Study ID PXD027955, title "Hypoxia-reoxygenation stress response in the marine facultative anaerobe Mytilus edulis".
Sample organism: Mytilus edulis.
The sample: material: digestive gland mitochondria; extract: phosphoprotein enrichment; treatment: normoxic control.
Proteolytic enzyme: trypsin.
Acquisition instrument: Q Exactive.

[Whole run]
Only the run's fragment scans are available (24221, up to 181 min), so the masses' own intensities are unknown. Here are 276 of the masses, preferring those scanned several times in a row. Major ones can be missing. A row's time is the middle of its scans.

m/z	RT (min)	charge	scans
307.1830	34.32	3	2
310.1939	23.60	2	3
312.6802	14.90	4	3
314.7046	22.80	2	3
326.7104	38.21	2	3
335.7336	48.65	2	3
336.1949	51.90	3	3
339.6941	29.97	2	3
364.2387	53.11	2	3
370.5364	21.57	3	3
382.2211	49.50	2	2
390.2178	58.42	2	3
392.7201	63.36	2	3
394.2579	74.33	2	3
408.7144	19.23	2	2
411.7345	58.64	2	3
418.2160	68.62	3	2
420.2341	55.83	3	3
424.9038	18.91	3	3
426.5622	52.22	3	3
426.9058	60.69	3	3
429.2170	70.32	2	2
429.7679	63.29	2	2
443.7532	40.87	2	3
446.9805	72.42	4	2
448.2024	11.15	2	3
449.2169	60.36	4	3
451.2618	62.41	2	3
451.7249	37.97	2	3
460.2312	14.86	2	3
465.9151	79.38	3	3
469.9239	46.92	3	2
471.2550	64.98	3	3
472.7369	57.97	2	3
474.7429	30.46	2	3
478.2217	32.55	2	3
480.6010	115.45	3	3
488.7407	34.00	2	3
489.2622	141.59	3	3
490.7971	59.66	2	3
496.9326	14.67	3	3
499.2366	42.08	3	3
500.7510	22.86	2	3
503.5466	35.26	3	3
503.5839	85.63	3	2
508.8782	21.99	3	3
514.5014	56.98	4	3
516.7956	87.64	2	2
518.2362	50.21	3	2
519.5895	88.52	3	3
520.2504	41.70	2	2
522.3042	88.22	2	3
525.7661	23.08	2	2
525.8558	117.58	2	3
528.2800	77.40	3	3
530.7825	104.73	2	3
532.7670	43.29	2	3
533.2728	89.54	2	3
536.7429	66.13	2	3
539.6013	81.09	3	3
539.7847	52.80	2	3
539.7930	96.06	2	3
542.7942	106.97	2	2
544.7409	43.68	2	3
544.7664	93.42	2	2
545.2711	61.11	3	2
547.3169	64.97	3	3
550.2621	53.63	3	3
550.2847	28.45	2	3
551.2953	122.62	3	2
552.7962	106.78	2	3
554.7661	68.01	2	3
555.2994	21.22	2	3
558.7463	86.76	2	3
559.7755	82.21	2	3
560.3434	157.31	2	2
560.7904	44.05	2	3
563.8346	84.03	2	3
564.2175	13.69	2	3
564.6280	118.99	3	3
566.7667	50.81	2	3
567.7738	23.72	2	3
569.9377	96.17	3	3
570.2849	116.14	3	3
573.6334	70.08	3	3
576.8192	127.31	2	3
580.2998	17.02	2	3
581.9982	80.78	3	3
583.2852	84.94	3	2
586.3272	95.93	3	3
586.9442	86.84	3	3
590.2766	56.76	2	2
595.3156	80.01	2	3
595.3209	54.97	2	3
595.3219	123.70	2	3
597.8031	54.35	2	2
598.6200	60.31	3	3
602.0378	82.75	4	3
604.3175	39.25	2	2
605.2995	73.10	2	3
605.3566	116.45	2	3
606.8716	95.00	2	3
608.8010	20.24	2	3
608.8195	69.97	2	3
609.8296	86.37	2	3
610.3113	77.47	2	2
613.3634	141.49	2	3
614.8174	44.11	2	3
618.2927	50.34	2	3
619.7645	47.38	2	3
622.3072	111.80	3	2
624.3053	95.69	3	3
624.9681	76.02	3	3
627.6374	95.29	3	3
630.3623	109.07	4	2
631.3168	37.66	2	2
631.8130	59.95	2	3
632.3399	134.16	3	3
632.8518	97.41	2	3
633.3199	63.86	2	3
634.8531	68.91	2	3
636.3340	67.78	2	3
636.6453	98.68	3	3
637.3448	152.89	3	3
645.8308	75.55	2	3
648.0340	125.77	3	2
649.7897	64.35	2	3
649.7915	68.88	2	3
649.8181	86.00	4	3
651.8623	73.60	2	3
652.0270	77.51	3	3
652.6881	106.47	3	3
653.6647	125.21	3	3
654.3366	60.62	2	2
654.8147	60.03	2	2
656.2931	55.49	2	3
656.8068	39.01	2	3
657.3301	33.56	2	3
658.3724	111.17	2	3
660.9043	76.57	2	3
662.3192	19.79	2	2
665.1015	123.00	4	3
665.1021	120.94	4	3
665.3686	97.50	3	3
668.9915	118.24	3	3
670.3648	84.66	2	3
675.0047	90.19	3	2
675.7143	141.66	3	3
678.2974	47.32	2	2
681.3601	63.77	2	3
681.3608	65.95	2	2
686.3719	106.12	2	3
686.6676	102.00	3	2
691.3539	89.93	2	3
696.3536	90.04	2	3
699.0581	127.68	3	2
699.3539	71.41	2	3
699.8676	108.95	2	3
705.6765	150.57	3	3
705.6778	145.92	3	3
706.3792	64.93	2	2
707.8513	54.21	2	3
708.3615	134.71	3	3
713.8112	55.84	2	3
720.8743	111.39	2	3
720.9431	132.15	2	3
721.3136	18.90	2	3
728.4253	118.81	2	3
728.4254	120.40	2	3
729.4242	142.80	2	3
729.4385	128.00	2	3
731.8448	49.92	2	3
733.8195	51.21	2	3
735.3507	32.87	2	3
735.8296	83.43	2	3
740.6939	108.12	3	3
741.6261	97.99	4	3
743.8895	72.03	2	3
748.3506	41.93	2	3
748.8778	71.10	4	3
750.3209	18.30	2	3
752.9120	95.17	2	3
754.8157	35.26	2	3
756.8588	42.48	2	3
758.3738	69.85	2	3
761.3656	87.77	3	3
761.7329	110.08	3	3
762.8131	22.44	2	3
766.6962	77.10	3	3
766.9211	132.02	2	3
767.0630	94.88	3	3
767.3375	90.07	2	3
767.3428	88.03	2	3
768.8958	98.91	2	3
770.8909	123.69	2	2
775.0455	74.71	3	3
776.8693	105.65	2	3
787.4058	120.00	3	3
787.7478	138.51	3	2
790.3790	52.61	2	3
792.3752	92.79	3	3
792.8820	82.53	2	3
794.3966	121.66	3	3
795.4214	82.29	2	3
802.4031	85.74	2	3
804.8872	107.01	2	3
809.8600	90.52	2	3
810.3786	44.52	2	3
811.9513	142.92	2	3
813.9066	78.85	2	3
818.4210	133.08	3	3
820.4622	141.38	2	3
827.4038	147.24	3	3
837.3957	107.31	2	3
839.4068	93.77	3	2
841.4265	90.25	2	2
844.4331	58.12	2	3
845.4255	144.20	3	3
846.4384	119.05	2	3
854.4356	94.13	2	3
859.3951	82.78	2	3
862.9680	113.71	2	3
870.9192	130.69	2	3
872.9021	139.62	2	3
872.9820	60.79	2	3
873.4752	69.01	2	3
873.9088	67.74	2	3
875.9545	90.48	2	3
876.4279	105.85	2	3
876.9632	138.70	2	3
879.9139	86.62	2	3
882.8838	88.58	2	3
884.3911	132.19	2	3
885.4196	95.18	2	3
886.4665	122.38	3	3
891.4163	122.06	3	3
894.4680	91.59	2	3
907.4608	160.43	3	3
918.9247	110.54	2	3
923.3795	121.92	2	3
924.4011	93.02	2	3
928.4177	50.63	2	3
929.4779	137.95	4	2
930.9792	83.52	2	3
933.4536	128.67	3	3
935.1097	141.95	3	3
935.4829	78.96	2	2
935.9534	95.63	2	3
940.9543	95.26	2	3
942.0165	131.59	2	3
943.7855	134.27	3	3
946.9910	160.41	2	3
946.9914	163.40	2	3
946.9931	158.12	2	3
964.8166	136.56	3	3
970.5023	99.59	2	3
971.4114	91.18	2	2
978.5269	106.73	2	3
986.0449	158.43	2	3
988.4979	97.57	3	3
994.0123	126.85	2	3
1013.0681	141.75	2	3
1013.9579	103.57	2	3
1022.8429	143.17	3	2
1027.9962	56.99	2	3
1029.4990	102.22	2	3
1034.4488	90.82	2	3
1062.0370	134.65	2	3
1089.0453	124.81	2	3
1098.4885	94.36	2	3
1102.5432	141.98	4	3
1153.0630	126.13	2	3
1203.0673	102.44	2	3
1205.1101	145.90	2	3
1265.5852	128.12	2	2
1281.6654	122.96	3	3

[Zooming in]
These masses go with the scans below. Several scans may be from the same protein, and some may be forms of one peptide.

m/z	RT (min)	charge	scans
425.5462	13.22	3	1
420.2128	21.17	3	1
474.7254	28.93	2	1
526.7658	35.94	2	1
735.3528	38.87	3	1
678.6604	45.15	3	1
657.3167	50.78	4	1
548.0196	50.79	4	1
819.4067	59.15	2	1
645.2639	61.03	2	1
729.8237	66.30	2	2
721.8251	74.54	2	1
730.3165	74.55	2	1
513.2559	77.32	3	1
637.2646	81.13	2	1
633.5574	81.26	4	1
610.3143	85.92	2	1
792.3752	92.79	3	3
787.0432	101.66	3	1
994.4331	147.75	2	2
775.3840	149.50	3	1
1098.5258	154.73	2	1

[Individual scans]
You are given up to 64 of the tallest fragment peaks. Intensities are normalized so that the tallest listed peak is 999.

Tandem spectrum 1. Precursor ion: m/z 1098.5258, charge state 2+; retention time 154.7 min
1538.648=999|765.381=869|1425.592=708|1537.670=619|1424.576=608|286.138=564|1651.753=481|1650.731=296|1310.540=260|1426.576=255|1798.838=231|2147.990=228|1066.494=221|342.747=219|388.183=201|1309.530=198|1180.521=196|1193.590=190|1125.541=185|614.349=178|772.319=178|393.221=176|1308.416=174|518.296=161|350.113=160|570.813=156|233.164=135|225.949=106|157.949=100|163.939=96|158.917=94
Top candidate: GDLLFLLDENDADWWFAR
Estimated probability: 0.90
Also possible: n/a
Source protein: Tyrosine-protein kinase (MEDL_6393, A0A8S3Q462)
Fragment matches:
  286.14 b(3)
  393.22 y(3)
  765.38 y(5)
  1066.49 y(8)
  1180.52 y(9)
  1424.58 y(11)
  1537.67 y(12)
  1650.73 y(13)

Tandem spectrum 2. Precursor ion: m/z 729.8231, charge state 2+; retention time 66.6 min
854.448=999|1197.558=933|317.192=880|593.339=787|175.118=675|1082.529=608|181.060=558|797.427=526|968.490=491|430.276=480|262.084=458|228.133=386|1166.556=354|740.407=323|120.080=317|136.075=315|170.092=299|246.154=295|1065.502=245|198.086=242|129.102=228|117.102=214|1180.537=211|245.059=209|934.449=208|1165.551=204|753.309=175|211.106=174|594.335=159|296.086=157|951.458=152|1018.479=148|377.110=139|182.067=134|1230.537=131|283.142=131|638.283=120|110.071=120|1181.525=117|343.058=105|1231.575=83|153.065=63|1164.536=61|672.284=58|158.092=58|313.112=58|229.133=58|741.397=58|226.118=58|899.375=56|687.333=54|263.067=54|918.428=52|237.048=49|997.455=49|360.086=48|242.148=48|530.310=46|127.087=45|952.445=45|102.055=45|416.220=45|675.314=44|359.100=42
Top candidate: NM[Oxidation]DNNGGFYIAAR
Estimated probability: 0.99
Also possible: n/a
Source protein: Tyrosine-protein kinase (MEDL_6393, A0A8S3Q462)
Fragment matches:
  120.08 immonium F
  136.08 immonium Y
  158.09 y(1)-NH3
  175.12 y(1)
  198.09 b(2)-CH4SO
  245.06 b(2)-NH3
  246.15 y(2)
  262.08 b(2)
  263.07 internal-M[Oxidation]D
  313.11 b(3)-CH4SO
  317.19 y(3)
  359.10 b(3)-H2O
  360.09 b(3)-NH3
  377.11 b(3)
  430.28 y(4)
  593.34 y(5)
  740.41 y(6)
  797.43 y(7)
  854.45 y(8)
  951.46 y(9)-NH3
  968.49 y(9)
  1065.50 y(10)-NH3
  1082.53 y(10)
  1180.54 y(11)-NH3
  1197.56 y(11)

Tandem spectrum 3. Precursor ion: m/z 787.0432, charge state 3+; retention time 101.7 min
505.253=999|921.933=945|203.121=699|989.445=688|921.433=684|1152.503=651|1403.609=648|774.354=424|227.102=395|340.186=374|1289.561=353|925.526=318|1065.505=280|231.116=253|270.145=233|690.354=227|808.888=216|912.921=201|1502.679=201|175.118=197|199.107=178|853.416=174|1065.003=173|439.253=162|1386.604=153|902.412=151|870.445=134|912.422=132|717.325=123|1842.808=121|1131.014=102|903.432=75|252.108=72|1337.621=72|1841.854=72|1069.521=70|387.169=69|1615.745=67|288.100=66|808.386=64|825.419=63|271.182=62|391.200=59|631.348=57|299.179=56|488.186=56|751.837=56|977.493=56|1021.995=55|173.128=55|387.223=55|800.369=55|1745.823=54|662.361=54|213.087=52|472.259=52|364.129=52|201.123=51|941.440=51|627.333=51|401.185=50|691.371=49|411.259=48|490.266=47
Top candidate: VMSSLPELVNHYSQGPDGLC[Carbamidomethyl]R
Estimated probability: 0.99
Also possible: n/a
Source protein: Tyrosine-protein kinase (MEDL_6393, A0A8S3Q462)
Fragment matches:
  173.13 internal-SL-CO
  175.12 y(1)
  199.11 internal-PE-CO
  201.12 internal-SL
  203.12 a(2)
  213.09 internal-PD
  227.10 internal-PE
  231.12 b(2)
  252.11 internal-NH
  340.19 internal-LPE
  387.17 b(4)-H2O
  439.25 internal-PELV
  505.25 y(4)
  690.35 internal-PELVNH
  717.33 y(6)
  751.84 y(13)²⁺
  774.35 y(7)
  808.39 y(14)²⁺
  902.41 y(8)
  912.42 y(16)-H2O²⁺
  912.92 y(16)-NH3²⁺
  921.43 y(16)²⁺
  921.93 y(16)²⁺ isotope
  989.45 y(9)
  1065.00 y(19)²⁺
  1065.51 y(19)²⁺ isotope
  1152.50 y(10)
  1289.56 y(11)
  1403.61 y(12)
  1502.68 y(13)
  1615.75 y(14)
  1841.85 y(16)

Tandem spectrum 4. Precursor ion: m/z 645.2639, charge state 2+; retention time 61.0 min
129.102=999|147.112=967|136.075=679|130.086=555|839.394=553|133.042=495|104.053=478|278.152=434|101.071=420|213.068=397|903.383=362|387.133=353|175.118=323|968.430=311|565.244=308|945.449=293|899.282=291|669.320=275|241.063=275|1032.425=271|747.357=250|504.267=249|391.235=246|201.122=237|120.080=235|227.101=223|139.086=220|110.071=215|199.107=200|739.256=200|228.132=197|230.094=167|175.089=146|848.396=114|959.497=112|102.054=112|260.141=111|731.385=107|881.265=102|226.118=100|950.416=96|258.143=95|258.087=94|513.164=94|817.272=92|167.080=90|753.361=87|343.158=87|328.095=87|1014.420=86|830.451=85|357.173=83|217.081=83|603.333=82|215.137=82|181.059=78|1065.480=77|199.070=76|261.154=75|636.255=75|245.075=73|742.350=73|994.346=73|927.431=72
Top candidate: C[Carbamidomethyl]PESM[Oxidation]YDIMK
Estimated probability: 0.99
Also possible: n/a
Source protein: Tyrosine-protein kinase (MEDL_6393, A0A8S3Q462)
Fragment matches:
  102.05 immonium E
  104.05 immonium M
  129.10 y(1)-H2O
  130.09 y(1)-NH3
  133.04 a(1)
  136.08 immonium Y
  147.11 y(1)
  199.07 internal-ES-H2O
  199.11 internal-PE-CO
  217.08 internal-ES
  227.10 internal-PE
  230.09 a(2)
  258.09 b(2)
  260.14 y(2)-H2O
  278.15 y(2)
  387.13 b(3)
  391.24 y(3)
  513.16 internal-SM[Oxidation]YD
  565.24 y(9)²⁺
  636.26 parent-H2O²⁺
  669.32 y(5)
  739.26 internal-PESM[Oxidation]YD
  839.39 y(7)-CH4SO
  881.27 b(7)-H2O
  899.28 b(7)
  903.38 y(7)
  968.43 y(8)-CH4SO
  994.35 b(8)-H2O
  1014.42 y(8)-H2O
  1032.43 y(8)
  1065.48 y(9)-CH4SO

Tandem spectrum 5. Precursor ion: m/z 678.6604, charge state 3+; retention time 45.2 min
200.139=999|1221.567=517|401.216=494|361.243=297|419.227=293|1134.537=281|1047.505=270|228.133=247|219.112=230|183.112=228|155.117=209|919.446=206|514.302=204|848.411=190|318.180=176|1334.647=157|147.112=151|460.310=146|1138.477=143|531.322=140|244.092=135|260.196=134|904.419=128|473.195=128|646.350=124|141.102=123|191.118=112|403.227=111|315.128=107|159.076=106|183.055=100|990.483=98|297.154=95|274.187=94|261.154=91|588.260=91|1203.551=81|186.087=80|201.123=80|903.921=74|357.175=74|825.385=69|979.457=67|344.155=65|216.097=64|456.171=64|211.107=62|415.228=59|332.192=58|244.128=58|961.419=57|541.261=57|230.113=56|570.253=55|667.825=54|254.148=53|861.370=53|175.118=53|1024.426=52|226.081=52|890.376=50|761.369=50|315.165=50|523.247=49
Top candidate: NISAANELSSGAASDDKAANK
Estimated probability: 0.99
Also possible: n/a
Source protein: Tyrosine-protein kinase (MEDL_6393, A0A8S3Q462)
Fragment matches:
  147.11 y(1)
  159.08 internal-SA
  183.11 internal-IS-H2O
  186.09 internal-AN
  200.14 a(2)
  201.12 internal-IS
  211.11 b(2)-NH3
  216.10 internal-SGA
  226.08 internal-NE-H2O
  228.13 b(2)
  230.11 internal-SAA
  244.09 internal-NE
  244.13 y(2)-NH3
  261.15 y(2)
  297.15 b(3)-H2O
  315.13 internal-ANE
  315.17 b(3)
  332.19 y(3)
  344.16 internal-SAAN
  357.18 internal-NEL
  403.23 y(4)
  514.30 y(5)-NH3
  531.32 y(5)
  646.35 y(6)
  667.83 y(14)²⁺
  848.41 y(8)
  903.92 y(19)²⁺
  904.42 y(19)²⁺ isotope
  919.45 y(9)
  990.48 y(10)
  1047.51 y(11)
  1134.54 y(12)
  1203.55 y(13)-H2O
  1221.57 y(13)
  1334.65 y(14)

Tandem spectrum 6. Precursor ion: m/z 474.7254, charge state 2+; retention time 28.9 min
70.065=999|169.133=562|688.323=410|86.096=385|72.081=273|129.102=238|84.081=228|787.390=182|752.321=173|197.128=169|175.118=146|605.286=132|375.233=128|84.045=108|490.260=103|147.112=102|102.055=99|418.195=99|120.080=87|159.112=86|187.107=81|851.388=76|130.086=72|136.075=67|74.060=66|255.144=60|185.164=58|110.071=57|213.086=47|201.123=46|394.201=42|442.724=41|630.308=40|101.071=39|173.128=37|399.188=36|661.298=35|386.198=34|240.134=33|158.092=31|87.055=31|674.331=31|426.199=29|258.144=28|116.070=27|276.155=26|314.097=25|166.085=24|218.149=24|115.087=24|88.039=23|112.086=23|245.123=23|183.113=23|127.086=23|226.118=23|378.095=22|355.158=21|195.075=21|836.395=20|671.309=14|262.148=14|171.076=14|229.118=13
Top candidate: PVM[Oxidation]DDLSR
Estimated probability: 0.99
Also possible: n/a
Source protein: Tyrosine-protein kinase (MEDL_6393, A0A8S3Q462)
Fragment matches:
  70.07 immonium P
  72.08 immonium V
  86.10 immonium L/I
  88.04 immonium D
  112.09 immonium R-NH3
  158.09 y(1)-NH3
  169.13 a(2)
  173.13 internal-LS-CO
  175.12 y(1)
  183.11 internal-LS-H2O
  197.13 b(2)
  201.12 internal-LS
  229.12 internal-DL
  245.12 y(2)-NH3
  262.15 y(2)
  375.23 y(3)
  378.10 internal-M[Oxidation]DD
  394.20 y(7)-CH4SO²⁺
  426.20 y(7)²⁺
  442.72 parent-CH4SO²⁺
  490.26 y(4)
  605.29 y(5)
  688.32 y(6)-CH4SO
  752.32 y(6)
  787.39 y(7)-CH4SO
  851.39 y(7)

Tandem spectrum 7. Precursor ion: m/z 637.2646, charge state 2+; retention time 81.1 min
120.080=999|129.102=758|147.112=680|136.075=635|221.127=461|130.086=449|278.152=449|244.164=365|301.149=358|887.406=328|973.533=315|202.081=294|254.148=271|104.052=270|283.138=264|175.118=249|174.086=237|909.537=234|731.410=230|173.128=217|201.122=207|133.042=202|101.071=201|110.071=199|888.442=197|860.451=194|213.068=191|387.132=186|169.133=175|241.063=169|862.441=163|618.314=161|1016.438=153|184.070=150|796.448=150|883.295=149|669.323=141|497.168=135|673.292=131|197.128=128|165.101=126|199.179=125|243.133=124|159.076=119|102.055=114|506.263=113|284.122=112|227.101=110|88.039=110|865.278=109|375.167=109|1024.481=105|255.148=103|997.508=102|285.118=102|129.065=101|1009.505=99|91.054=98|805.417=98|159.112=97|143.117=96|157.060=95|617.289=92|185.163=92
Compared with scan 4, the neutral mass is about 16.00 Da lighter. The peaks in common include that scan's b(3), y(1), y(2) and y(5). Moved by the same mass: scan 4's b(7) to 883.30, y(7) to 887.41, y(8) to 1016.44.
Top candidate: C[Carbamidomethyl]PESMYDIMK
Estimated probability: 0.99
Also possible: n/a
Source protein: Tyrosine-protein kinase (MEDL_6393, A0A8S3Q462)
Fragment matches:
  88.04 immonium D
  102.06 immonium E
  104.05 immonium M
  129.10 y(1)-H2O
  130.09 y(1)-NH3
  133.04 a(1)
  136.08 immonium Y
  147.11 y(1)
  278.15 y(2)
  387.13 b(3)
  497.17 internal-SMYD
  506.26 y(4)
  669.32 y(5)
  865.28 b(7)-H2O
  883.30 b(7)
  887.41 y(7)
  1016.44 y(8)

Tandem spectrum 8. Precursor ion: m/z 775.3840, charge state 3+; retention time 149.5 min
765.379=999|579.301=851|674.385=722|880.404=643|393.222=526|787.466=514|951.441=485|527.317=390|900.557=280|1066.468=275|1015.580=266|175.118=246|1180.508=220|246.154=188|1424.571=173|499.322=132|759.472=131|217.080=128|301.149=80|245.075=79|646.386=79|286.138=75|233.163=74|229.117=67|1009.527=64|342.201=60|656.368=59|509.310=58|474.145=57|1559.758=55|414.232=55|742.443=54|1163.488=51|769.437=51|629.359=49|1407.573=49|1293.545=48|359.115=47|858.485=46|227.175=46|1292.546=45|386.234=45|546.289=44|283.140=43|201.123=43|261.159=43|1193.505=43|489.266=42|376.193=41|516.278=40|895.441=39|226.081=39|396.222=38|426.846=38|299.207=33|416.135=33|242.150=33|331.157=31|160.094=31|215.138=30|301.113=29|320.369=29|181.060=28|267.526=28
Against scan 1, the neutral mass is about 128.09 Da heavier. Shared peaks include that scan's y(3), y(5), y(9) and y(11). Moved by the same mass: scan 1's b(3) to 414.23 (b(4) here).
Top candidate: KGDLLFLLDENDADWWFAR
Estimated probability: 0.99
Also possible: n/a
Source protein: Tyrosine-protein kinase (MEDL_6393, A0A8S3Q462)
Fragment matches:
  175.12 y(1)
  201.12 internal-DL-CO
  217.08 internal-DE-CO
  227.18 internal-LL
  229.12 internal-DL
  233.16 internal-LF-CO
  245.08 internal-DE
  246.15 y(2)
  261.16 internal-LF
  283.14 b(3)-H2O
  286.14 internal-GDL
  301.11 internal-NDA
  301.15 b(3)
  342.20 internal-DLL
  359.12 internal-DEN
  376.19 y(3)-NH3
  393.22 y(3)
  396.22 b(4)-H2O
  414.23 b(4)
  474.15 internal-DEND
  489.27 internal-DLLF
  499.32 a(5)
  509.31 b(5)-H2O
  527.32 b(5)
  579.30 y(4)
  646.39 a(6)
  656.37 b(6)-H2O
  674.39 b(6)
  759.47 a(7)
  765.38 y(5)
  787.47 b(7)
  880.40 y(6)
  900.56 b(8)
  951.44 y(7)
  1015.58 b(9)
  1066.47 y(8)
  1163.49 y(9)-NH3
  1180.51 y(9)
  1424.57 y(11)
  1559.76 b(14)

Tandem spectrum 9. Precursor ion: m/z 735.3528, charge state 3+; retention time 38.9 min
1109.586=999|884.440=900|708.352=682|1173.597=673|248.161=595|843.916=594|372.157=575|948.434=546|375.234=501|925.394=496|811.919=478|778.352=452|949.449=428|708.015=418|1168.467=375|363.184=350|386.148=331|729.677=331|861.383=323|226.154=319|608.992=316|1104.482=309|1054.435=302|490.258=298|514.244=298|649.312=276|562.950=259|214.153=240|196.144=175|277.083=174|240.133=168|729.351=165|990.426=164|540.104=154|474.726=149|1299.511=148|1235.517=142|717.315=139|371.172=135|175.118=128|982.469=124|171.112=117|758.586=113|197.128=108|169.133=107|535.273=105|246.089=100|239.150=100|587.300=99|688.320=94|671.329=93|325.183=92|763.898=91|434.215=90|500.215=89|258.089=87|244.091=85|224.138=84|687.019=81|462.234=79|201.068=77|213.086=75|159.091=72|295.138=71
Relative to scan 6, the neutral mass is about 1255.60 Da heavier. The peaks in common include scan 6's y(1), y(3) and y(4).
Top candidate: QLM[Oxidation]EPC[Carbamidomethyl]QKPKPVM[Oxidation]DDLSR
Estimated probability: 0.90
Also possible: n/a
Source protein: Tyrosine-protein kinase (MEDL_6393, A0A8S3Q462)
Fragment matches:
  175.12 y(1)
  214.15 a(2)
  224.14 b(2)-H2O
  325.18 b(3)-CH4SO
  371.17 b(3)-H2O
  372.16 b(3)-NH3
  375.23 y(3)
  386.15 internal-PC[Carbamidomethyl]Q
  474.73 y(8)²⁺
  490.26 y(4)
  500.22 b(4)-H2O
  514.24 internal-PC[Carbamidomethyl]QK
  587.30 y(10)²⁺
  688.32 y(6)-CH4SO
  729.35 parent-H2O³⁺
  729.68 parent-NH3³⁺
  811.92 y(14)-CH4SO²⁺
  843.92 y(14)²⁺
  884.44 y(8)-CH4SO
  948.43 y(8)
  1109.59 y(10)-CH4SO
  1173.60 y(10)

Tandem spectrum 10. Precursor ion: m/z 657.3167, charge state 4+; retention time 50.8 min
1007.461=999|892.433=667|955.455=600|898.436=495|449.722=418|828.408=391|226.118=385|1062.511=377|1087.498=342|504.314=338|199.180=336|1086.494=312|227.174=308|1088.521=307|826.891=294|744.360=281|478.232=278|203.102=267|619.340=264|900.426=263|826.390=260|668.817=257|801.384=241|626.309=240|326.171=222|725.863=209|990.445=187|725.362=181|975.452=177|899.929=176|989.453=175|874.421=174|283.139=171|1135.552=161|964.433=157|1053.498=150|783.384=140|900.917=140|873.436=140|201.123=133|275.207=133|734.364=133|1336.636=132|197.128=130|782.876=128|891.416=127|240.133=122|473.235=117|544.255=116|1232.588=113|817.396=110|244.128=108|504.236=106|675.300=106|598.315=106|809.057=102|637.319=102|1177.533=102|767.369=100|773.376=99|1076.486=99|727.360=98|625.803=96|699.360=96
Top candidate: TTGDKPVEFSDLSNKN[Deamidated]GTDDTQKK
Estimated probability: 0.99
Also possible: n/a
Source protein: Tyrosine-protein kinase (MEDL_6393, A0A8S3Q462)
Fragment matches:
  197.13 internal-PV
  201.12 internal-LS
  203.10 b(2)
  244.13 internal-DK
  275.21 y(2)
  326.17 internal-PVE
  473.24 internal-PVEF
  504.24 y(9)²⁺
  504.31 y(4)
  619.34 y(5)
  668.82 y(12)²⁺
  675.30 internal-PVEFSD
  699.36 b(7)
  725.36 y(13)²⁺
  725.86 y(13)²⁺ isotope
  734.36 y(6)
  782.88 y(14)²⁺
  783.38 y(14)²⁺ isotope
  801.38 b(15)-H2O²⁺
  817.40 y(7)-H2O
  826.39 y(15)²⁺
  826.89 y(15)²⁺ isotope
  828.41 b(8)
  874.42 y(8)-H2O
  891.42 y(16)-NH3²⁺
  892.43 y(8)
  899.93 y(16)²⁺
  900.43 y(16)²⁺ isotope
  955.46 y(17)-H2O²⁺
  964.43 y(17)²⁺
  989.45 y(9)-H2O
  990.45 y(9)-NH3
  1007.46 y(9)
  1053.50 y(19)-H2O²⁺
  1062.51 b(10)
  1135.55 y(10)
  1177.53 b(11)
  1232.59 y(11)-NH3
  1336.64 y(12)

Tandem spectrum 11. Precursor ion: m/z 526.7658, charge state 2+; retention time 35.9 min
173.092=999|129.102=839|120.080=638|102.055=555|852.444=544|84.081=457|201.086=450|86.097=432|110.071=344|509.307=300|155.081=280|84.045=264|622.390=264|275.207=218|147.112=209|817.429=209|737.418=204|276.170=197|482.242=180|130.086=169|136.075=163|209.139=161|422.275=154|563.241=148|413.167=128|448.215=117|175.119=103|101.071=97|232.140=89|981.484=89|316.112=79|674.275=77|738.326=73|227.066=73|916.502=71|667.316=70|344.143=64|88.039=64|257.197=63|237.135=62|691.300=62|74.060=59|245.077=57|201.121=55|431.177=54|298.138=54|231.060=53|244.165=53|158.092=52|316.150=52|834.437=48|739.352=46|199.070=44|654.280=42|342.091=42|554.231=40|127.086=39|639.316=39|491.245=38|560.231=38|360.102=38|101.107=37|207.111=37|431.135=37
Top candidate: AEDDLSFKK
Estimated probability: 0.99
Also possible: n/a
Source protein: Tyrosine-protein kinase (MEDL_6393, A0A8S3Q462)
Fragment matches:
  84.05 immonium E-H2O
  84.08 immonium K-NH3
  86.10 immonium L/I
  88.04 immonium D
  101.11 immonium K
  102.06 immonium E
  120.08 immonium F
  129.10 y(1)-H2O
  130.09 y(1)-NH3
  147.11 y(1)
  173.09 a(2)
  201.09 b(2)
  201.12 internal-LS
  227.07 internal-ED-H2O
  231.06 internal-DD
  245.08 internal-ED
  257.20 y(2)-H2O
  275.21 y(2)
  276.17 internal-FK
  298.14 internal-DLS-H2O
  316.11 b(3)
  316.15 internal-DLS
  342.09 internal-EDD-H2O
  344.14 internal-DDL
  360.10 internal-EDD
  422.28 y(3)
  431.14 b(4)
  431.18 internal-DDLS
  482.24 y(8)-H2O²⁺
  491.25 y(8)²⁺
  509.31 y(4)
  622.39 y(5)
  737.42 y(6)
  834.44 y(7)-H2O
  852.44 y(7)
  981.48 y(8)
Looks chimeric with: SGQHSGLAFQDSEGR [z=3] - y(1) 175.12, y(2) 232.14, y(4) 448.22, b(6) 554.23, y(5) 563.24, b(7) 667.32, y(6) 691.30

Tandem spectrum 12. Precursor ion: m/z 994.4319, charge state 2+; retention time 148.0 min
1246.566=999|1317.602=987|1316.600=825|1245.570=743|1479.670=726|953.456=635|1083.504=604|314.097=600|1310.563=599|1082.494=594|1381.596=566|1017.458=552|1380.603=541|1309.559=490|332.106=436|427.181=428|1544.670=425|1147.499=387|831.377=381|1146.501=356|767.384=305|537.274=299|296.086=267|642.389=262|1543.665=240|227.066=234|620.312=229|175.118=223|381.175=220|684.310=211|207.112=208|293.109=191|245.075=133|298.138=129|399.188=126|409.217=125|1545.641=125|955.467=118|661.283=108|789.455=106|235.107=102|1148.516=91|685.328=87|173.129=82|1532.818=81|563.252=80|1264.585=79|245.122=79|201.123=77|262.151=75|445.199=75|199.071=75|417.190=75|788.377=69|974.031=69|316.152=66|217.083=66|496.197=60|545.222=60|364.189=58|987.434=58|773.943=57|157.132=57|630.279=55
Top candidate: EDSLYAYEWFM[Oxidation]GAFSR
Estimated probability: 0.99
Also possible: n/a
Source protein: Tyrosine-protein kinase (MEDL_6393, A0A8S3Q462)
Fragment matches:
  175.12 y(1)
  217.08 a(2)
  227.07 b(2)-H2O
  245.08 b(2)
  245.12 y(2)-NH3
  262.15 y(2)
  314.10 b(3)-H2O
  332.11 b(3)
  409.22 y(3)
  427.18 b(4)-H2O
  537.27 y(5)
  620.31 y(6)-CH4SO
  661.28 b(6)-H2O
  684.31 y(6)
  767.38 y(7)-CH4SO
  831.38 y(7)
  953.46 y(8)-CH4SO
  1017.46 y(8)
  1082.49 y(9)-CH4SO
  1083.50 y(9)-CH4SO isotope
  1146.50 y(9)
  1147.50 y(9) isotope
  1245.57 y(10)-CH4SO
  1246.57 y(10)-CH4SO isotope
  1309.56 y(10)
  1310.56 y(10) isotope
  1316.60 y(11)-CH4SO
  1317.60 y(11)-CH4SO isotope
  1380.60 y(11)
  1381.60 y(11) isotope
  1479.67 y(12)-CH4SO
  1543.67 y(12)
  1544.67 y(12) isotope

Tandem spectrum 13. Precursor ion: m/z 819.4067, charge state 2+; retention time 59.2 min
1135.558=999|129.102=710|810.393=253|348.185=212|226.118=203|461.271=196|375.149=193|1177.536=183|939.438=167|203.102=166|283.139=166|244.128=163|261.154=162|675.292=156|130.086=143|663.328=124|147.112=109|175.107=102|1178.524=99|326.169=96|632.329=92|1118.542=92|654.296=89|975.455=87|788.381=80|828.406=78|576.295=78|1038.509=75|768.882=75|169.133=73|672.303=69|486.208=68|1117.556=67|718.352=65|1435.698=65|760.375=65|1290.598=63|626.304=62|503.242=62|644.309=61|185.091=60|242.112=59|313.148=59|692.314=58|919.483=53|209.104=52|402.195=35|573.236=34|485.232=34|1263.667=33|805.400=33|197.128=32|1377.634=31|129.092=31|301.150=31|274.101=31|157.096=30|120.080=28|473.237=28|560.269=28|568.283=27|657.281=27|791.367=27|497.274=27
Relative to scan 10, the neutral mass is about 988.44 Da lighter. Recurring here: scan 10's b(2), b(8) and b(11). Moved by the same mass: scan 10's y(10) to 147.11 (y(1) here).
Top candidate: TTGDKPVEFSDLSNK
Estimated probability: 0.99
Also possible: n/a
Source protein: Tyrosine-protein kinase (MEDL_6393, A0A8S3Q462)
Fragment matches:
  120.08 immonium F
  129.10 y(1)-H2O
  130.09 y(1)-NH3
  147.11 y(1)
  169.13 internal-PV-CO
  175.11 a(2)
  185.09 b(2)-H2O
  197.13 internal-PV
  203.10 b(2)
  242.11 b(3)-H2O
  244.13 y(2)-NH3
  261.15 y(2)
  274.10 internal-TGD
  301.15 internal-GDK
  326.17 internal-PVE
  348.19 y(3)
  375.15 b(4)
  402.20 internal-TGDK
  461.27 y(4)
  473.24 internal-PVEF
  485.23 b(5)-H2O
  503.24 b(5)
  560.27 internal-PVEFS
  568.28 y(10)²⁺
  576.30 y(5)
  632.33 y(11)²⁺
  663.33 y(6)
  675.29 internal-PVEFSD
  718.35 y(13)²⁺
  768.88 y(14)²⁺
  810.39 y(7)
  828.41 b(8)
  939.44 y(8)
  1038.51 y(9)
  1117.56 y(10)-H2O
  1118.54 y(10)-NH3
  1135.56 y(10)
  1177.54 b(11)
  1263.67 y(11)
  1377.63 b(13)
  1435.70 y(13)

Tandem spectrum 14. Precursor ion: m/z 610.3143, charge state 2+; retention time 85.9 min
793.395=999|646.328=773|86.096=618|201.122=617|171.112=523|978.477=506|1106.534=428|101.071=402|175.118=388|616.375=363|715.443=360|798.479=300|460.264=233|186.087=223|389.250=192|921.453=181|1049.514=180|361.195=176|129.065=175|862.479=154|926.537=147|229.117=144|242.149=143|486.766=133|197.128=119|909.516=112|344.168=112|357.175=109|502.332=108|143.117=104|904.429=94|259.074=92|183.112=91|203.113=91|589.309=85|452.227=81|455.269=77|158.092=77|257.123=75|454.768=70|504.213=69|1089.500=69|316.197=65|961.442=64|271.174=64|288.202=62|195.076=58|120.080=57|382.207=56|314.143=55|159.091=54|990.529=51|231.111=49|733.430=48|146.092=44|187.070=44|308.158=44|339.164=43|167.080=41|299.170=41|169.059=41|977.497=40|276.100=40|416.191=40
Top candidate: LGAGQFGEVWR
Estimated probability: 0.99
Also possible: n/a
Source protein: Tyrosine-protein kinase (MEDL_6393, A0A8S3Q462)
Fragment matches:
  86.10 immonium L/I
  101.07 immonium Q
  120.08 immonium F
  129.07 internal-GA
  143.12 a(2)
  158.09 y(1)-NH3
  159.09 immonium W
  169.06 internal-GE-H2O
  171.11 b(2)
  175.12 y(1)
  186.09 internal-GQ
  187.07 internal-GE
  242.15 b(3)
  257.12 internal-AGQ
  271.17 a(4)
  299.17 b(4)
  314.14 internal-GAGQ
  344.17 y(2)-NH3
  361.20 y(2)
  452.23 y(7)-H2O²⁺
  460.26 y(3)
  589.31 y(4)
  646.33 y(5)
  793.40 y(6)
  904.43 y(7)-NH3
  921.45 y(7)
  961.44 y(8)-NH3
  978.48 y(8)
  1049.51 y(9)
  1089.50 y(10)-NH3
  1106.53 y(10)
Looks chimeric with: DLQM[Oxidation]VNITLR [z=2] - b(2) 229.12, y(2) 288.20, b(3) 357.18, y(3) 389.25, y(4) 502.33, b(4) 504.21, y(5) 616.38, y(6) 715.44, y(7) 862.48, y(8) 990.53

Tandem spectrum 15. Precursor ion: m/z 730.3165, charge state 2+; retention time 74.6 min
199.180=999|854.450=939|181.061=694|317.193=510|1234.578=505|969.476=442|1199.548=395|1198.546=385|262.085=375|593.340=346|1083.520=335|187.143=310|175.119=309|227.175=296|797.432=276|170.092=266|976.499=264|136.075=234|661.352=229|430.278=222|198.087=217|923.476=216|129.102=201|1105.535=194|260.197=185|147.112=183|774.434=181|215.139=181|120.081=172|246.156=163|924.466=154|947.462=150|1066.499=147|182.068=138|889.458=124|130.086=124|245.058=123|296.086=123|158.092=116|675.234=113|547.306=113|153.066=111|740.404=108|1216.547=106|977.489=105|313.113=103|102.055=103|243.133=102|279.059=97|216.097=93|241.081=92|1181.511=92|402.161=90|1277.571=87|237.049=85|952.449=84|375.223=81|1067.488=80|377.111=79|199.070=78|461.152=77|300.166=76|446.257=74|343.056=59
Compared with scan 2, the neutral mass is about 0.99 Da heavier. The peaks in common include scan 2's y(1), y(2), y(3), y(4), y(5), y(6), y(7) and y(8). Shifted by that mass: that scan's y(9) to 969.48, y(10) to 1083.52, y(11) to 1198.55.
Top candidate: NM[Oxidation]DNN[Deamidated]GGFYIAAR
Estimated probability: 0.99
Also possible: n/a
Source protein: Tyrosine-protein kinase (MEDL_6393, A0A8S3Q462)
Fragment matches:
  120.08 immonium F
  136.08 immonium Y
  158.09 y(1)-NH3
  175.12 y(1)
  198.09 b(2)-CH4SO
  245.06 b(2)-NH3
  246.16 y(2)
  262.09 b(2)
  300.17 y(3)-NH3
  313.11 b(3)-CH4SO
  317.19 y(3)
  377.11 b(3)
  430.28 y(4)
  593.34 y(5)
  740.40 y(6)
  797.43 y(7)
  854.45 y(8)
  952.45 y(9)-NH3
  969.48 y(9)
  1066.50 y(10)-NH3
  1083.52 y(10)
  1181.51 y(11)-NH3
  1198.55 y(11)
  1199.55 y(11) isotope

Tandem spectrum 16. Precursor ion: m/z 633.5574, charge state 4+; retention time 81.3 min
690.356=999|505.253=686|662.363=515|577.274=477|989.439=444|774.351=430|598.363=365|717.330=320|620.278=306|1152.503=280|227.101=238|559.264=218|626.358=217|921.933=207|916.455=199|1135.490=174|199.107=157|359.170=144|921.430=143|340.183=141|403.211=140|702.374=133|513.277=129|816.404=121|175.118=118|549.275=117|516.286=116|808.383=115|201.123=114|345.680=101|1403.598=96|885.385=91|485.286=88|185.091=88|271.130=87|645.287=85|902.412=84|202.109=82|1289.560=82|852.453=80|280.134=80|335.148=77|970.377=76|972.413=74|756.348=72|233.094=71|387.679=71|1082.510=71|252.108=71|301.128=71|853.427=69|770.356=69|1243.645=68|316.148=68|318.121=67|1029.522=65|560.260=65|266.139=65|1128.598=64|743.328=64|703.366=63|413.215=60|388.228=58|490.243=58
Relative to scan 3, the neutral mass is about 172.09 Da heavier. The peaks in common include scan 3's y(7), y(8), y(9), y(10), y(11), y(12), y(14)²⁺ and y(16)²⁺. Shifted by that mass: scan 3's b(2) to 403.21 (b(3) here).
Top candidate: RVM[Oxidation]SSLPELVNHYSQGPDGLC[Carbamidomethyl]R
Estimated probability: 0.99
Also possible: n/a
Source protein: Tyrosine-protein kinase (MEDL_6393, A0A8S3Q462)
Fragment matches:
  175.12 y(1)
  199.11 internal-PE-CO
  201.12 internal-SL
  202.11 b(3)²⁺
  227.10 internal-PE
  252.11 internal-NH
  280.13 b(5)-H2O²⁺
  301.13 internal-HY
  318.12 y(2)-NH3
  335.15 y(2)
  340.18 internal-LPE
  345.68 b(6)²⁺
  359.17 y(6)²⁺
  387.68 y(7)²⁺
  403.21 b(3)
  490.24 b(4)
  505.25 y(4)
  513.28 b(5)-CH4SO
  549.28 a(5)
  559.26 b(5)-H2O
  577.27 b(5)
  620.28 y(5)
  626.36 b(6)-CH4SO
  645.29 y(11)²⁺
  662.36 a(6)
  690.36 b(6)
  717.33 y(6)
  743.33 y(13)-NH3²⁺
  756.35 y(7)-H2O
  774.35 y(7)
  808.38 y(14)²⁺
  852.45 b(8)-CH4SO
  885.39 y(8)-NH3
  902.41 y(8)
  916.46 b(8)
  921.43 y(16)²⁺
  921.93 y(16)²⁺ isotope
  972.41 y(9)-NH3
  989.44 y(9)
  1029.52 b(9)
  1128.60 b(10)
  1135.49 y(10)-NH3
  1152.50 y(10)
  1289.56 y(11)
  1403.60 y(12)

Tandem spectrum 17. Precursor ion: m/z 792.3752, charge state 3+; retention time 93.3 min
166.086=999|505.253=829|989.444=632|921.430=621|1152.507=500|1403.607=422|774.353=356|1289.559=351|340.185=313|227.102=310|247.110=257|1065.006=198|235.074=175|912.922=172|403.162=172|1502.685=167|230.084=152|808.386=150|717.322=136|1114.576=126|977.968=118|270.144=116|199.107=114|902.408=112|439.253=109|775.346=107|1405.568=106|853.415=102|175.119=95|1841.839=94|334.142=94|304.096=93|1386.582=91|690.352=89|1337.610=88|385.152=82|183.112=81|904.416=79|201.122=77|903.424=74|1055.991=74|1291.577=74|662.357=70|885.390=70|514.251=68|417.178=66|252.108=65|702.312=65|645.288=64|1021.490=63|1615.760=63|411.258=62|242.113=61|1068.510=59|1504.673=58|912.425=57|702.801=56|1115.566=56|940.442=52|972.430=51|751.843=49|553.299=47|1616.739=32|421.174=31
Against scan 3, the neutral mass is about 16.00 Da heavier. The peaks in common include that scan's y(12), y(13), y(13)²⁺, y(14), y(14)²⁺, y(16), y(16)²⁺ and y(19)²⁺. Shifted by that mass: that scan's b(2) to 247.11.
Top candidate: VM[Oxidation]SSLPELVNHYSQGPDGLC[Carbamidomethyl]R
Estimated probability: 0.99
Also possible: n/a
Source protein: Tyrosine-protein kinase (MEDL_6393, A0A8S3Q462)
Fragment matches:
  175.12 y(1)
  183.11 b(2)-CH4SO
  199.11 internal-PE-CO
  201.12 internal-SL
  227.10 internal-PE
  235.07 internal-M[Oxidation]S
  247.11 b(2)
  252.11 internal-NH
  270.14 b(3)-CH4SO
  334.14 b(3)
  340.19 internal-LPE
  403.16 b(4)-H2O
  421.17 b(4)
  439.25 internal-PELV
  505.25 y(4)
  553.30 internal-PELVN
  645.29 y(11)²⁺
  690.35 internal-PELVNH
  702.31 y(12)²⁺
  751.84 y(13)²⁺
  774.35 y(7)
  808.39 y(14)²⁺
  885.39 y(8)-NH3
  902.41 y(8)
  912.43 y(16)-H2O²⁺
  912.92 y(16)-NH3²⁺
  921.43 y(16)²⁺
  977.97 y(17)²⁺
  989.44 y(9)
  1021.49 y(18)²⁺
  1055.99 y(19)-H2O²⁺
  1065.01 y(19)²⁺
  1152.51 y(10)
  1289.56 y(11)
  1386.58 y(12)-NH3
  1403.61 y(12)
  1502.69 y(13)
  1615.76 y(14)
  1841.84 y(16)

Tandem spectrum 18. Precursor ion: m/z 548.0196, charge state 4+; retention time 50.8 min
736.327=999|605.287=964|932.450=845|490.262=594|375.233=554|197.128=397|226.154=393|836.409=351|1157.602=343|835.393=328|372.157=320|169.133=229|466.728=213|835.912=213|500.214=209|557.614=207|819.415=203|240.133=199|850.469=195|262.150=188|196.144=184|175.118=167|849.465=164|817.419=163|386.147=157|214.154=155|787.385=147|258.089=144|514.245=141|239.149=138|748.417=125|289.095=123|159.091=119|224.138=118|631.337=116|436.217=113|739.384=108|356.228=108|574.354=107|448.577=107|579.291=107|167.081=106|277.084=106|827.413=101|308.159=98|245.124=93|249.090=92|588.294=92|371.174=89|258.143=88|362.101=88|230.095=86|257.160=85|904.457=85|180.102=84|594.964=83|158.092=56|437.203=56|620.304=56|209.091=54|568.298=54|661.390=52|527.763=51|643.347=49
Top candidate: QLM[Oxidation]EPC[Carbamidomethyl]QKPKPVMDDLSR picked at isotope +1
Estimated probability: 0.99
Also possible: n/a
Source protein: Tyrosine-protein kinase (MEDL_6393, A0A8S3Q462)
Fragment matches:
  158.09 y(1)-NH3
  169.13 internal-PV-CO
  175.12 y(1)
  197.13 internal-PV
  214.15 a(2)
  224.14 b(2)-H2O
  226.15 internal-KP
  230.10 internal-PC[Carbamidomethyl]-CO
  245.12 y(2)-NH3
  249.09 internal-M[Oxidation]E-CO
  257.16 internal-QK
  258.09 internal-PC[Carbamidomethyl]
  262.15 y(2)
  277.08 internal-M[Oxidation]E
  289.10 internal-C[Carbamidomethyl]Q
  362.10 internal-MDD
  371.17 b(3)-H2O
  372.16 b(3)-NH3
  375.23 y(3)
  386.15 internal-PC[Carbamidomethyl]Q
  466.73 y(8)²⁺
  490.26 y(4)
  500.21 b(4)-H2O
  514.25 internal-PC[Carbamidomethyl]QK
  557.61 y(14)³⁺
  605.29 y(5)
  643.35 y(11)²⁺
  736.33 y(6)
  787.39 y(13)²⁺
  827.41 y(14)-NH3²⁺
  835.39 y(7)
  835.91 y(14)²⁺
  836.41 y(14)²⁺ isotope
  932.45 y(8)
  1157.60 y(10)

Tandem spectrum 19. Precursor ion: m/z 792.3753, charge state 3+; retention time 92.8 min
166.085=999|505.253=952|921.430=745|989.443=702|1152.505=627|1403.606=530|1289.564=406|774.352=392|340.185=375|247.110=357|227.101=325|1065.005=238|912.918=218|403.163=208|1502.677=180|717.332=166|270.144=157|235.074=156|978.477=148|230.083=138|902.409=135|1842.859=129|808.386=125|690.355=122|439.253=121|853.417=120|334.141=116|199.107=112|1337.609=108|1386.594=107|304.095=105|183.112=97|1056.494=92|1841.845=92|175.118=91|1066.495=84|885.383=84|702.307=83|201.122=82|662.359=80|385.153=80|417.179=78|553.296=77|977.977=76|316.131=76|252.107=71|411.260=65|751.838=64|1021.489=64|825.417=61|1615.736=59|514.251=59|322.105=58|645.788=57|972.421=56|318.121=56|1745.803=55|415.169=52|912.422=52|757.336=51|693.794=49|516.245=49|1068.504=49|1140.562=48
The same precursor as scan 17. The peaks in common include scan 17's y(13), y(13)²⁺, y(14)²⁺, y(16), y(16)²⁺, y(17)²⁺, y(18)²⁺ and y(19)²⁺.
Top candidate: VM[Oxidation]SSLPELVNHYSQGPDGLC[Carbamidomethyl]R
Estimated probability: 0.99
Also possible: n/a
Source protein: Tyrosine-protein kinase (MEDL_6393, A0A8S3Q462)
Fragment matches:
  175.12 y(1)
  183.11 b(2)-CH4SO
  199.11 internal-PE-CO
  201.12 internal-SL
  227.10 internal-PE
  235.07 internal-M[Oxidation]S
  247.11 b(2)
  252.11 internal-NH
  270.14 b(3)-CH4SO
  304.10 internal-M[Oxidation]SS-H2O
  316.13 b(3)-H2O
  318.12 y(2)-NH3
  322.11 internal-M[Oxidation]SS
  334.14 b(3)
  340.19 internal-LPE
  403.16 b(4)-H2O
  415.17 internal-NHY
  439.25 internal-PELV
  505.25 y(4)
  516.25 b(5)-H2O
  553.30 internal-PELVN
  690.36 internal-PELVNH
  693.79 y(12)-NH3²⁺
  702.31 y(12)²⁺
  717.33 y(6)
  751.84 y(13)²⁺
  774.35 y(7)
  808.39 y(14)²⁺
  885.38 y(8)-NH3
  902.41 y(8)
  912.42 y(16)-H2O²⁺
  912.92 y(16)-NH3²⁺
  921.43 y(16)²⁺
  972.42 y(9)-NH3
  977.98 y(17)²⁺
  978.48 y(17)²⁺ isotope
  989.44 y(9)
  1021.49 y(18)²⁺
  1056.49 y(19)-NH3²⁺
  1065.01 y(19)²⁺
  1152.51 y(10)
  1289.56 y(11)
  1403.61 y(12)
  1502.68 y(13)
  1841.85 y(16)
  1842.86 y(16) isotope

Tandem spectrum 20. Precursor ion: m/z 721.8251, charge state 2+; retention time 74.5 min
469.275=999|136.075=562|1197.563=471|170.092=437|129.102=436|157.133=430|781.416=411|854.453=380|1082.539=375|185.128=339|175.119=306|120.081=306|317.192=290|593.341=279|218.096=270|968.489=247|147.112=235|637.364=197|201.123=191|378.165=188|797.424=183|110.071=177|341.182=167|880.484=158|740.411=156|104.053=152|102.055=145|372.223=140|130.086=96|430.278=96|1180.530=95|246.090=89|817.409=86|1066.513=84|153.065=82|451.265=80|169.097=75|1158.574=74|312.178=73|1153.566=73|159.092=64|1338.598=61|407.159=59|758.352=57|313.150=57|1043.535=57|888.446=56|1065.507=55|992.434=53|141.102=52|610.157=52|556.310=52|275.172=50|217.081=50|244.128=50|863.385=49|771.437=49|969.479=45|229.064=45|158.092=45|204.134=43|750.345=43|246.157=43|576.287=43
Relative to scan 2, the neutral mass is about 16.00 Da lighter. The peaks in common include scan 2's y(4), y(5), y(6), y(7), y(8), y(9), y(10) and y(11). Shifted by that mass: that scan's b(2) to 246.09.
Top candidate: NMDNNGGFYIAAR
Estimated probability: 0.99
Also possible: n/a
Source protein: Tyrosine-protein kinase (MEDL_6393, A0A8S3Q462)
Fragment matches:
  104.05 immonium M
  120.08 immonium F
  136.08 immonium Y
  157.13 internal-IA-CO
  158.09 y(1)-NH3
  175.12 y(1)
  185.13 internal-IA
  218.10 a(2)
  229.06 b(2)-NH3
  246.09 b(2)
  246.16 y(2)
  317.19 y(3)
  430.28 y(4)
  593.34 y(5)
  740.41 y(6)
  797.42 y(7)
  854.45 y(8)
  968.49 y(9)
  1065.51 y(10)-NH3
  1082.54 y(10)
  1180.53 y(11)-NH3
  1197.56 y(11)

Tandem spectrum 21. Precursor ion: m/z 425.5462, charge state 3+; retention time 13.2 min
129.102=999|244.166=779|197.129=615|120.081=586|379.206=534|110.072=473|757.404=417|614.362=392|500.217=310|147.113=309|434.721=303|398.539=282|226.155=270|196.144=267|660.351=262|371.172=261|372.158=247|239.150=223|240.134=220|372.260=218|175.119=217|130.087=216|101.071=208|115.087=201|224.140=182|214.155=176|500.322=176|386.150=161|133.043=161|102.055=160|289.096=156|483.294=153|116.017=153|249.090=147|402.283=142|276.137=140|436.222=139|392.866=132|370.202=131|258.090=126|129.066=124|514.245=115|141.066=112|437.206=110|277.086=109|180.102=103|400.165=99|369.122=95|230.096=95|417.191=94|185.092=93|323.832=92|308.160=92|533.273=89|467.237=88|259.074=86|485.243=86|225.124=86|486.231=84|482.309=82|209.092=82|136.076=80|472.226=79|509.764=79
Top candidate: QLM[Oxidation]EPC[Carbamidomethyl]QKPK
Estimated probability: 0.99
Also possible: n/a
Source protein: Tyrosine-protein kinase (MEDL_6393, A0A8S3Q462)
Fragment matches:
  101.07 a(1)
  102.06 immonium E
  129.10 y(1)-H2O
  130.09 y(1)-NH3
  133.04 immonium C(cam)
  147.11 y(1)
  214.16 a(2)
  224.14 b(2)-H2O
  225.12 b(2)-NH3
  226.16 y(2)-H2O
  244.17 y(2)
  371.17 b(3)-H2O
  372.16 b(3)-NH3
  372.26 y(3)
  379.21 y(6)²⁺
  386.15 internal-PC[Carbamidomethyl]Q
  417.19 internal-C[Carbamidomethyl]QK
  434.72 y(7)-H2O²⁺
  482.31 y(4)-H2O
  483.29 y(4)-NH3
  500.22 b(4)-H2O
  500.32 y(4)
  514.25 internal-PC[Carbamidomethyl]QK
  660.35 y(5)
  757.40 y(6)

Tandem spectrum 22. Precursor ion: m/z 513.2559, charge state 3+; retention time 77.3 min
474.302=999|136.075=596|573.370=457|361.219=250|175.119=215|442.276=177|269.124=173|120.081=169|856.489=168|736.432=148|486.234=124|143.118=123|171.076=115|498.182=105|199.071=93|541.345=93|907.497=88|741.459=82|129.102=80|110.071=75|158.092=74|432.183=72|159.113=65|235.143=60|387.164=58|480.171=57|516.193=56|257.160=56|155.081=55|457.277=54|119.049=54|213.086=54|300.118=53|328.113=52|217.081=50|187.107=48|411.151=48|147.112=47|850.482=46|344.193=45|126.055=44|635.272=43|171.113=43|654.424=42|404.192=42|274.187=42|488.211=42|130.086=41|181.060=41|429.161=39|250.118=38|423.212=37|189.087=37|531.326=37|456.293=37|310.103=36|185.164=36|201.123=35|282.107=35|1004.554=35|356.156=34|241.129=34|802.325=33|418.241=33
Top candidate: ESETSPGNYVLSVR
Estimated probability: 0.99
Also possible: n/a
Source protein: Tyrosine-protein kinase (MEDL_6393, A0A8S3Q462)
Fragment matches:
  136.08 immonium Y
  155.08 internal-PG
  158.09 y(1)-NH3
  159.11 internal-SV-CO
  175.12 y(1)
  187.11 internal-SV
  189.09 a(2)
  199.07 b(2)-H2O
  201.12 internal-LS
  217.08 b(2)
  257.16 y(2)-NH3
  269.12 internal-PGN
  274.19 y(2)
  328.11 b(3)-H2O
  344.19 y(3)-NH3
  356.16 internal-SPGN
  361.22 y(3)
  429.16 b(4)-H2O
  432.18 internal-PGNY
  456.29 y(4)-H2O
  457.28 y(4)-NH3
  474.30 y(4)
  516.19 b(5)-H2O
  573.37 y(5)
  736.43 y(6)
  802.33 b(8)
  850.48 y(7)
  907.50 y(8)
  1004.55 y(9)
Looks chimeric with: AVDSLVPIGR [z=2] - b(2) 171.11, y(4) 442.28, y(5) 541.35, y(6) 654.42, y(7) 741.46, y(8) 856.49

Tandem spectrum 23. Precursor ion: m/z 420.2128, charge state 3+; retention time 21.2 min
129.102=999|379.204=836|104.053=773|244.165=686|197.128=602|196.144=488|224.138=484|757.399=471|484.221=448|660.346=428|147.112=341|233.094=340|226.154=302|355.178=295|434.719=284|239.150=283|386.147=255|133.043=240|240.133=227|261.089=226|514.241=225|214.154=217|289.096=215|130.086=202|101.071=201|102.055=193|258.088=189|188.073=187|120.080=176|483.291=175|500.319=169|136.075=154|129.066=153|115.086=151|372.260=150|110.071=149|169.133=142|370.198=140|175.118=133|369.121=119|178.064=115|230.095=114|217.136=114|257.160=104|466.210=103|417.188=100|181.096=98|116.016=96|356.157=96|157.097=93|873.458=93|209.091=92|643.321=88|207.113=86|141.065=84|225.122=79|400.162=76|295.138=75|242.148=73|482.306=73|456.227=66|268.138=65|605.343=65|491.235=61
Relative to scan 21, this peptide measures about 16.00 Da lighter. The peaks in common include that scan's y(1), y(2), y(3), y(4), y(5), y(6) and y(6)²⁺.
Top candidate: QLMEPC[Carbamidomethyl]QKPK
Estimated probability: 0.99
Also possible: n/a
Source protein: Tyrosine-protein kinase (MEDL_6393, A0A8S3Q462)
Fragment matches:
  101.07 a(1)
  102.06 immonium E
  104.05 immonium M
  129.10 y(1)-H2O
  130.09 y(1)-NH3
  133.04 immonium C(cam)
  147.11 y(1)
  214.15 a(2)
  224.14 b(2)-H2O
  225.12 b(2)-NH3
  226.15 y(2)-H2O
  230.10 internal-PC[Carbamidomethyl]-CO
  233.09 internal-ME-CO
  242.15 b(2)
  244.17 y(2)
  257.16 internal-QK
  258.09 internal-PC[Carbamidomethyl]
  261.09 internal-ME
  289.10 internal-C[Carbamidomethyl]Q
  355.18 b(3)-H2O
  372.26 y(3)
  379.20 y(6)²⁺
  386.15 internal-PC[Carbamidomethyl]Q
  417.19 internal-C[Carbamidomethyl]QK
  434.72 y(7)-H2O²⁺
  482.31 y(4)-H2O
  483.29 y(4)-NH3
  484.22 b(4)-H2O
  500.32 y(4)
  514.24 internal-PC[Carbamidomethyl]QK
  643.32 y(5)-NH3
  660.35 y(5)
  757.40 y(6)

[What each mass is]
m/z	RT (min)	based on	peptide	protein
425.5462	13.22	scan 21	QLM[Oxidation]EPC[Carbamidomethyl]QKPK	Tyrosine-protein kinase (A0A8S3Q462)
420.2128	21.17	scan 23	QLMEPC[Carbamidomethyl]QKPK	Tyrosine-protein kinase (A0A8S3Q462)
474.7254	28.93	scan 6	PVM[Oxidation]DDLSR	Tyrosine-protein kinase (A0A8S3Q462)
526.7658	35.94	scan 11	AEDDLSFKK	Tyrosine-protein kinase (A0A8S3Q462)
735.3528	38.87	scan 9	QLM[Oxidation]EPC[Carbamidomethyl]QKPKPVM[Oxidation]DDLSR	Tyrosine-protein kinase (A0A8S3Q462)
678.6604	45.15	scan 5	NISAANELSSGAASDDKAANK	Tyrosine-protein kinase (A0A8S3Q462)
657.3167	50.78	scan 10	TTGDKPVEFSDLSNKN[Deamidated]GTDDTQKK	Tyrosine-protein kinase (A0A8S3Q462)
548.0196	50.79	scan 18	QLM[Oxidation]EPC[Carbamidomethyl]QKPKPVMDDLSR picked at isotope +1	Tyrosine-protein kinase (A0A8S3Q462)
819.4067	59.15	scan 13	TTGDKPVEFSDLSNK	Tyrosine-protein kinase (A0A8S3Q462)
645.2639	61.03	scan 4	C[Carbamidomethyl]PESM[Oxidation]YDIMK	Tyrosine-protein kinase (A0A8S3Q462)
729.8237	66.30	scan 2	NM[Oxidation]DNNGGFYIAAR	Tyrosine-protein kinase (A0A8S3Q462)
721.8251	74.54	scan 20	NMDNNGGFYIAAR	Tyrosine-protein kinase (A0A8S3Q462)
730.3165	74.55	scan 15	NM[Oxidation]DNN[Deamidated]GGFYIAAR	Tyrosine-protein kinase (A0A8S3Q462)
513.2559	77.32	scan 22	ESETSPGNYVLSVR	Tyrosine-protein kinase (A0A8S3Q462)
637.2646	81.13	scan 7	C[Carbamidomethyl]PESMYDIMK	Tyrosine-protein kinase (A0A8S3Q462)
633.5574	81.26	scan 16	RVM[Oxidation]SSLPELVNHYSQGPDGLC[Carbamidomethyl]R	Tyrosine-protein kinase (A0A8S3Q462)
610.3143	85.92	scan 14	LGAGQFGEVWR	Tyrosine-protein kinase (A0A8S3Q462)
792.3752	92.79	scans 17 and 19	VM[Oxidation]SSLPELVNHYSQGPDGLC[Carbamidomethyl]R	Tyrosine-protein kinase (A0A8S3Q462)
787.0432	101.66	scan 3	VMSSLPELVNHYSQGPDGLC[Carbamidomethyl]R	Tyrosine-protein kinase (A0A8S3Q462)
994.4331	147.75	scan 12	EDSLYAYEWFM[Oxidation]GAFSR	Tyrosine-protein kinase (A0A8S3Q462)
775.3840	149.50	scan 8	KGDLLFLLDENDADWWFAR	Tyrosine-protein kinase (A0A8S3Q462)
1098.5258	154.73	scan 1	GDLLFLLDENDADWWFAR	Tyrosine-protein kinase (A0A8S3Q462)

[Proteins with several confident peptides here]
- Scans 1, 2, 3, 4, 5, 6, 7, 8, 9, 10, 11, 12, 13, 14, 15, 16, 17, 18, 19, 20, 21, 22 and 23: 16 peptides of Tyrosine-protein kinase (MEDL_6393, A0A8S3Q462). These scans cover residues 8-31, 45-65, 78-104, 127-142, 163-176, 193-245, 264-274 and 479-488 of its 525 residues.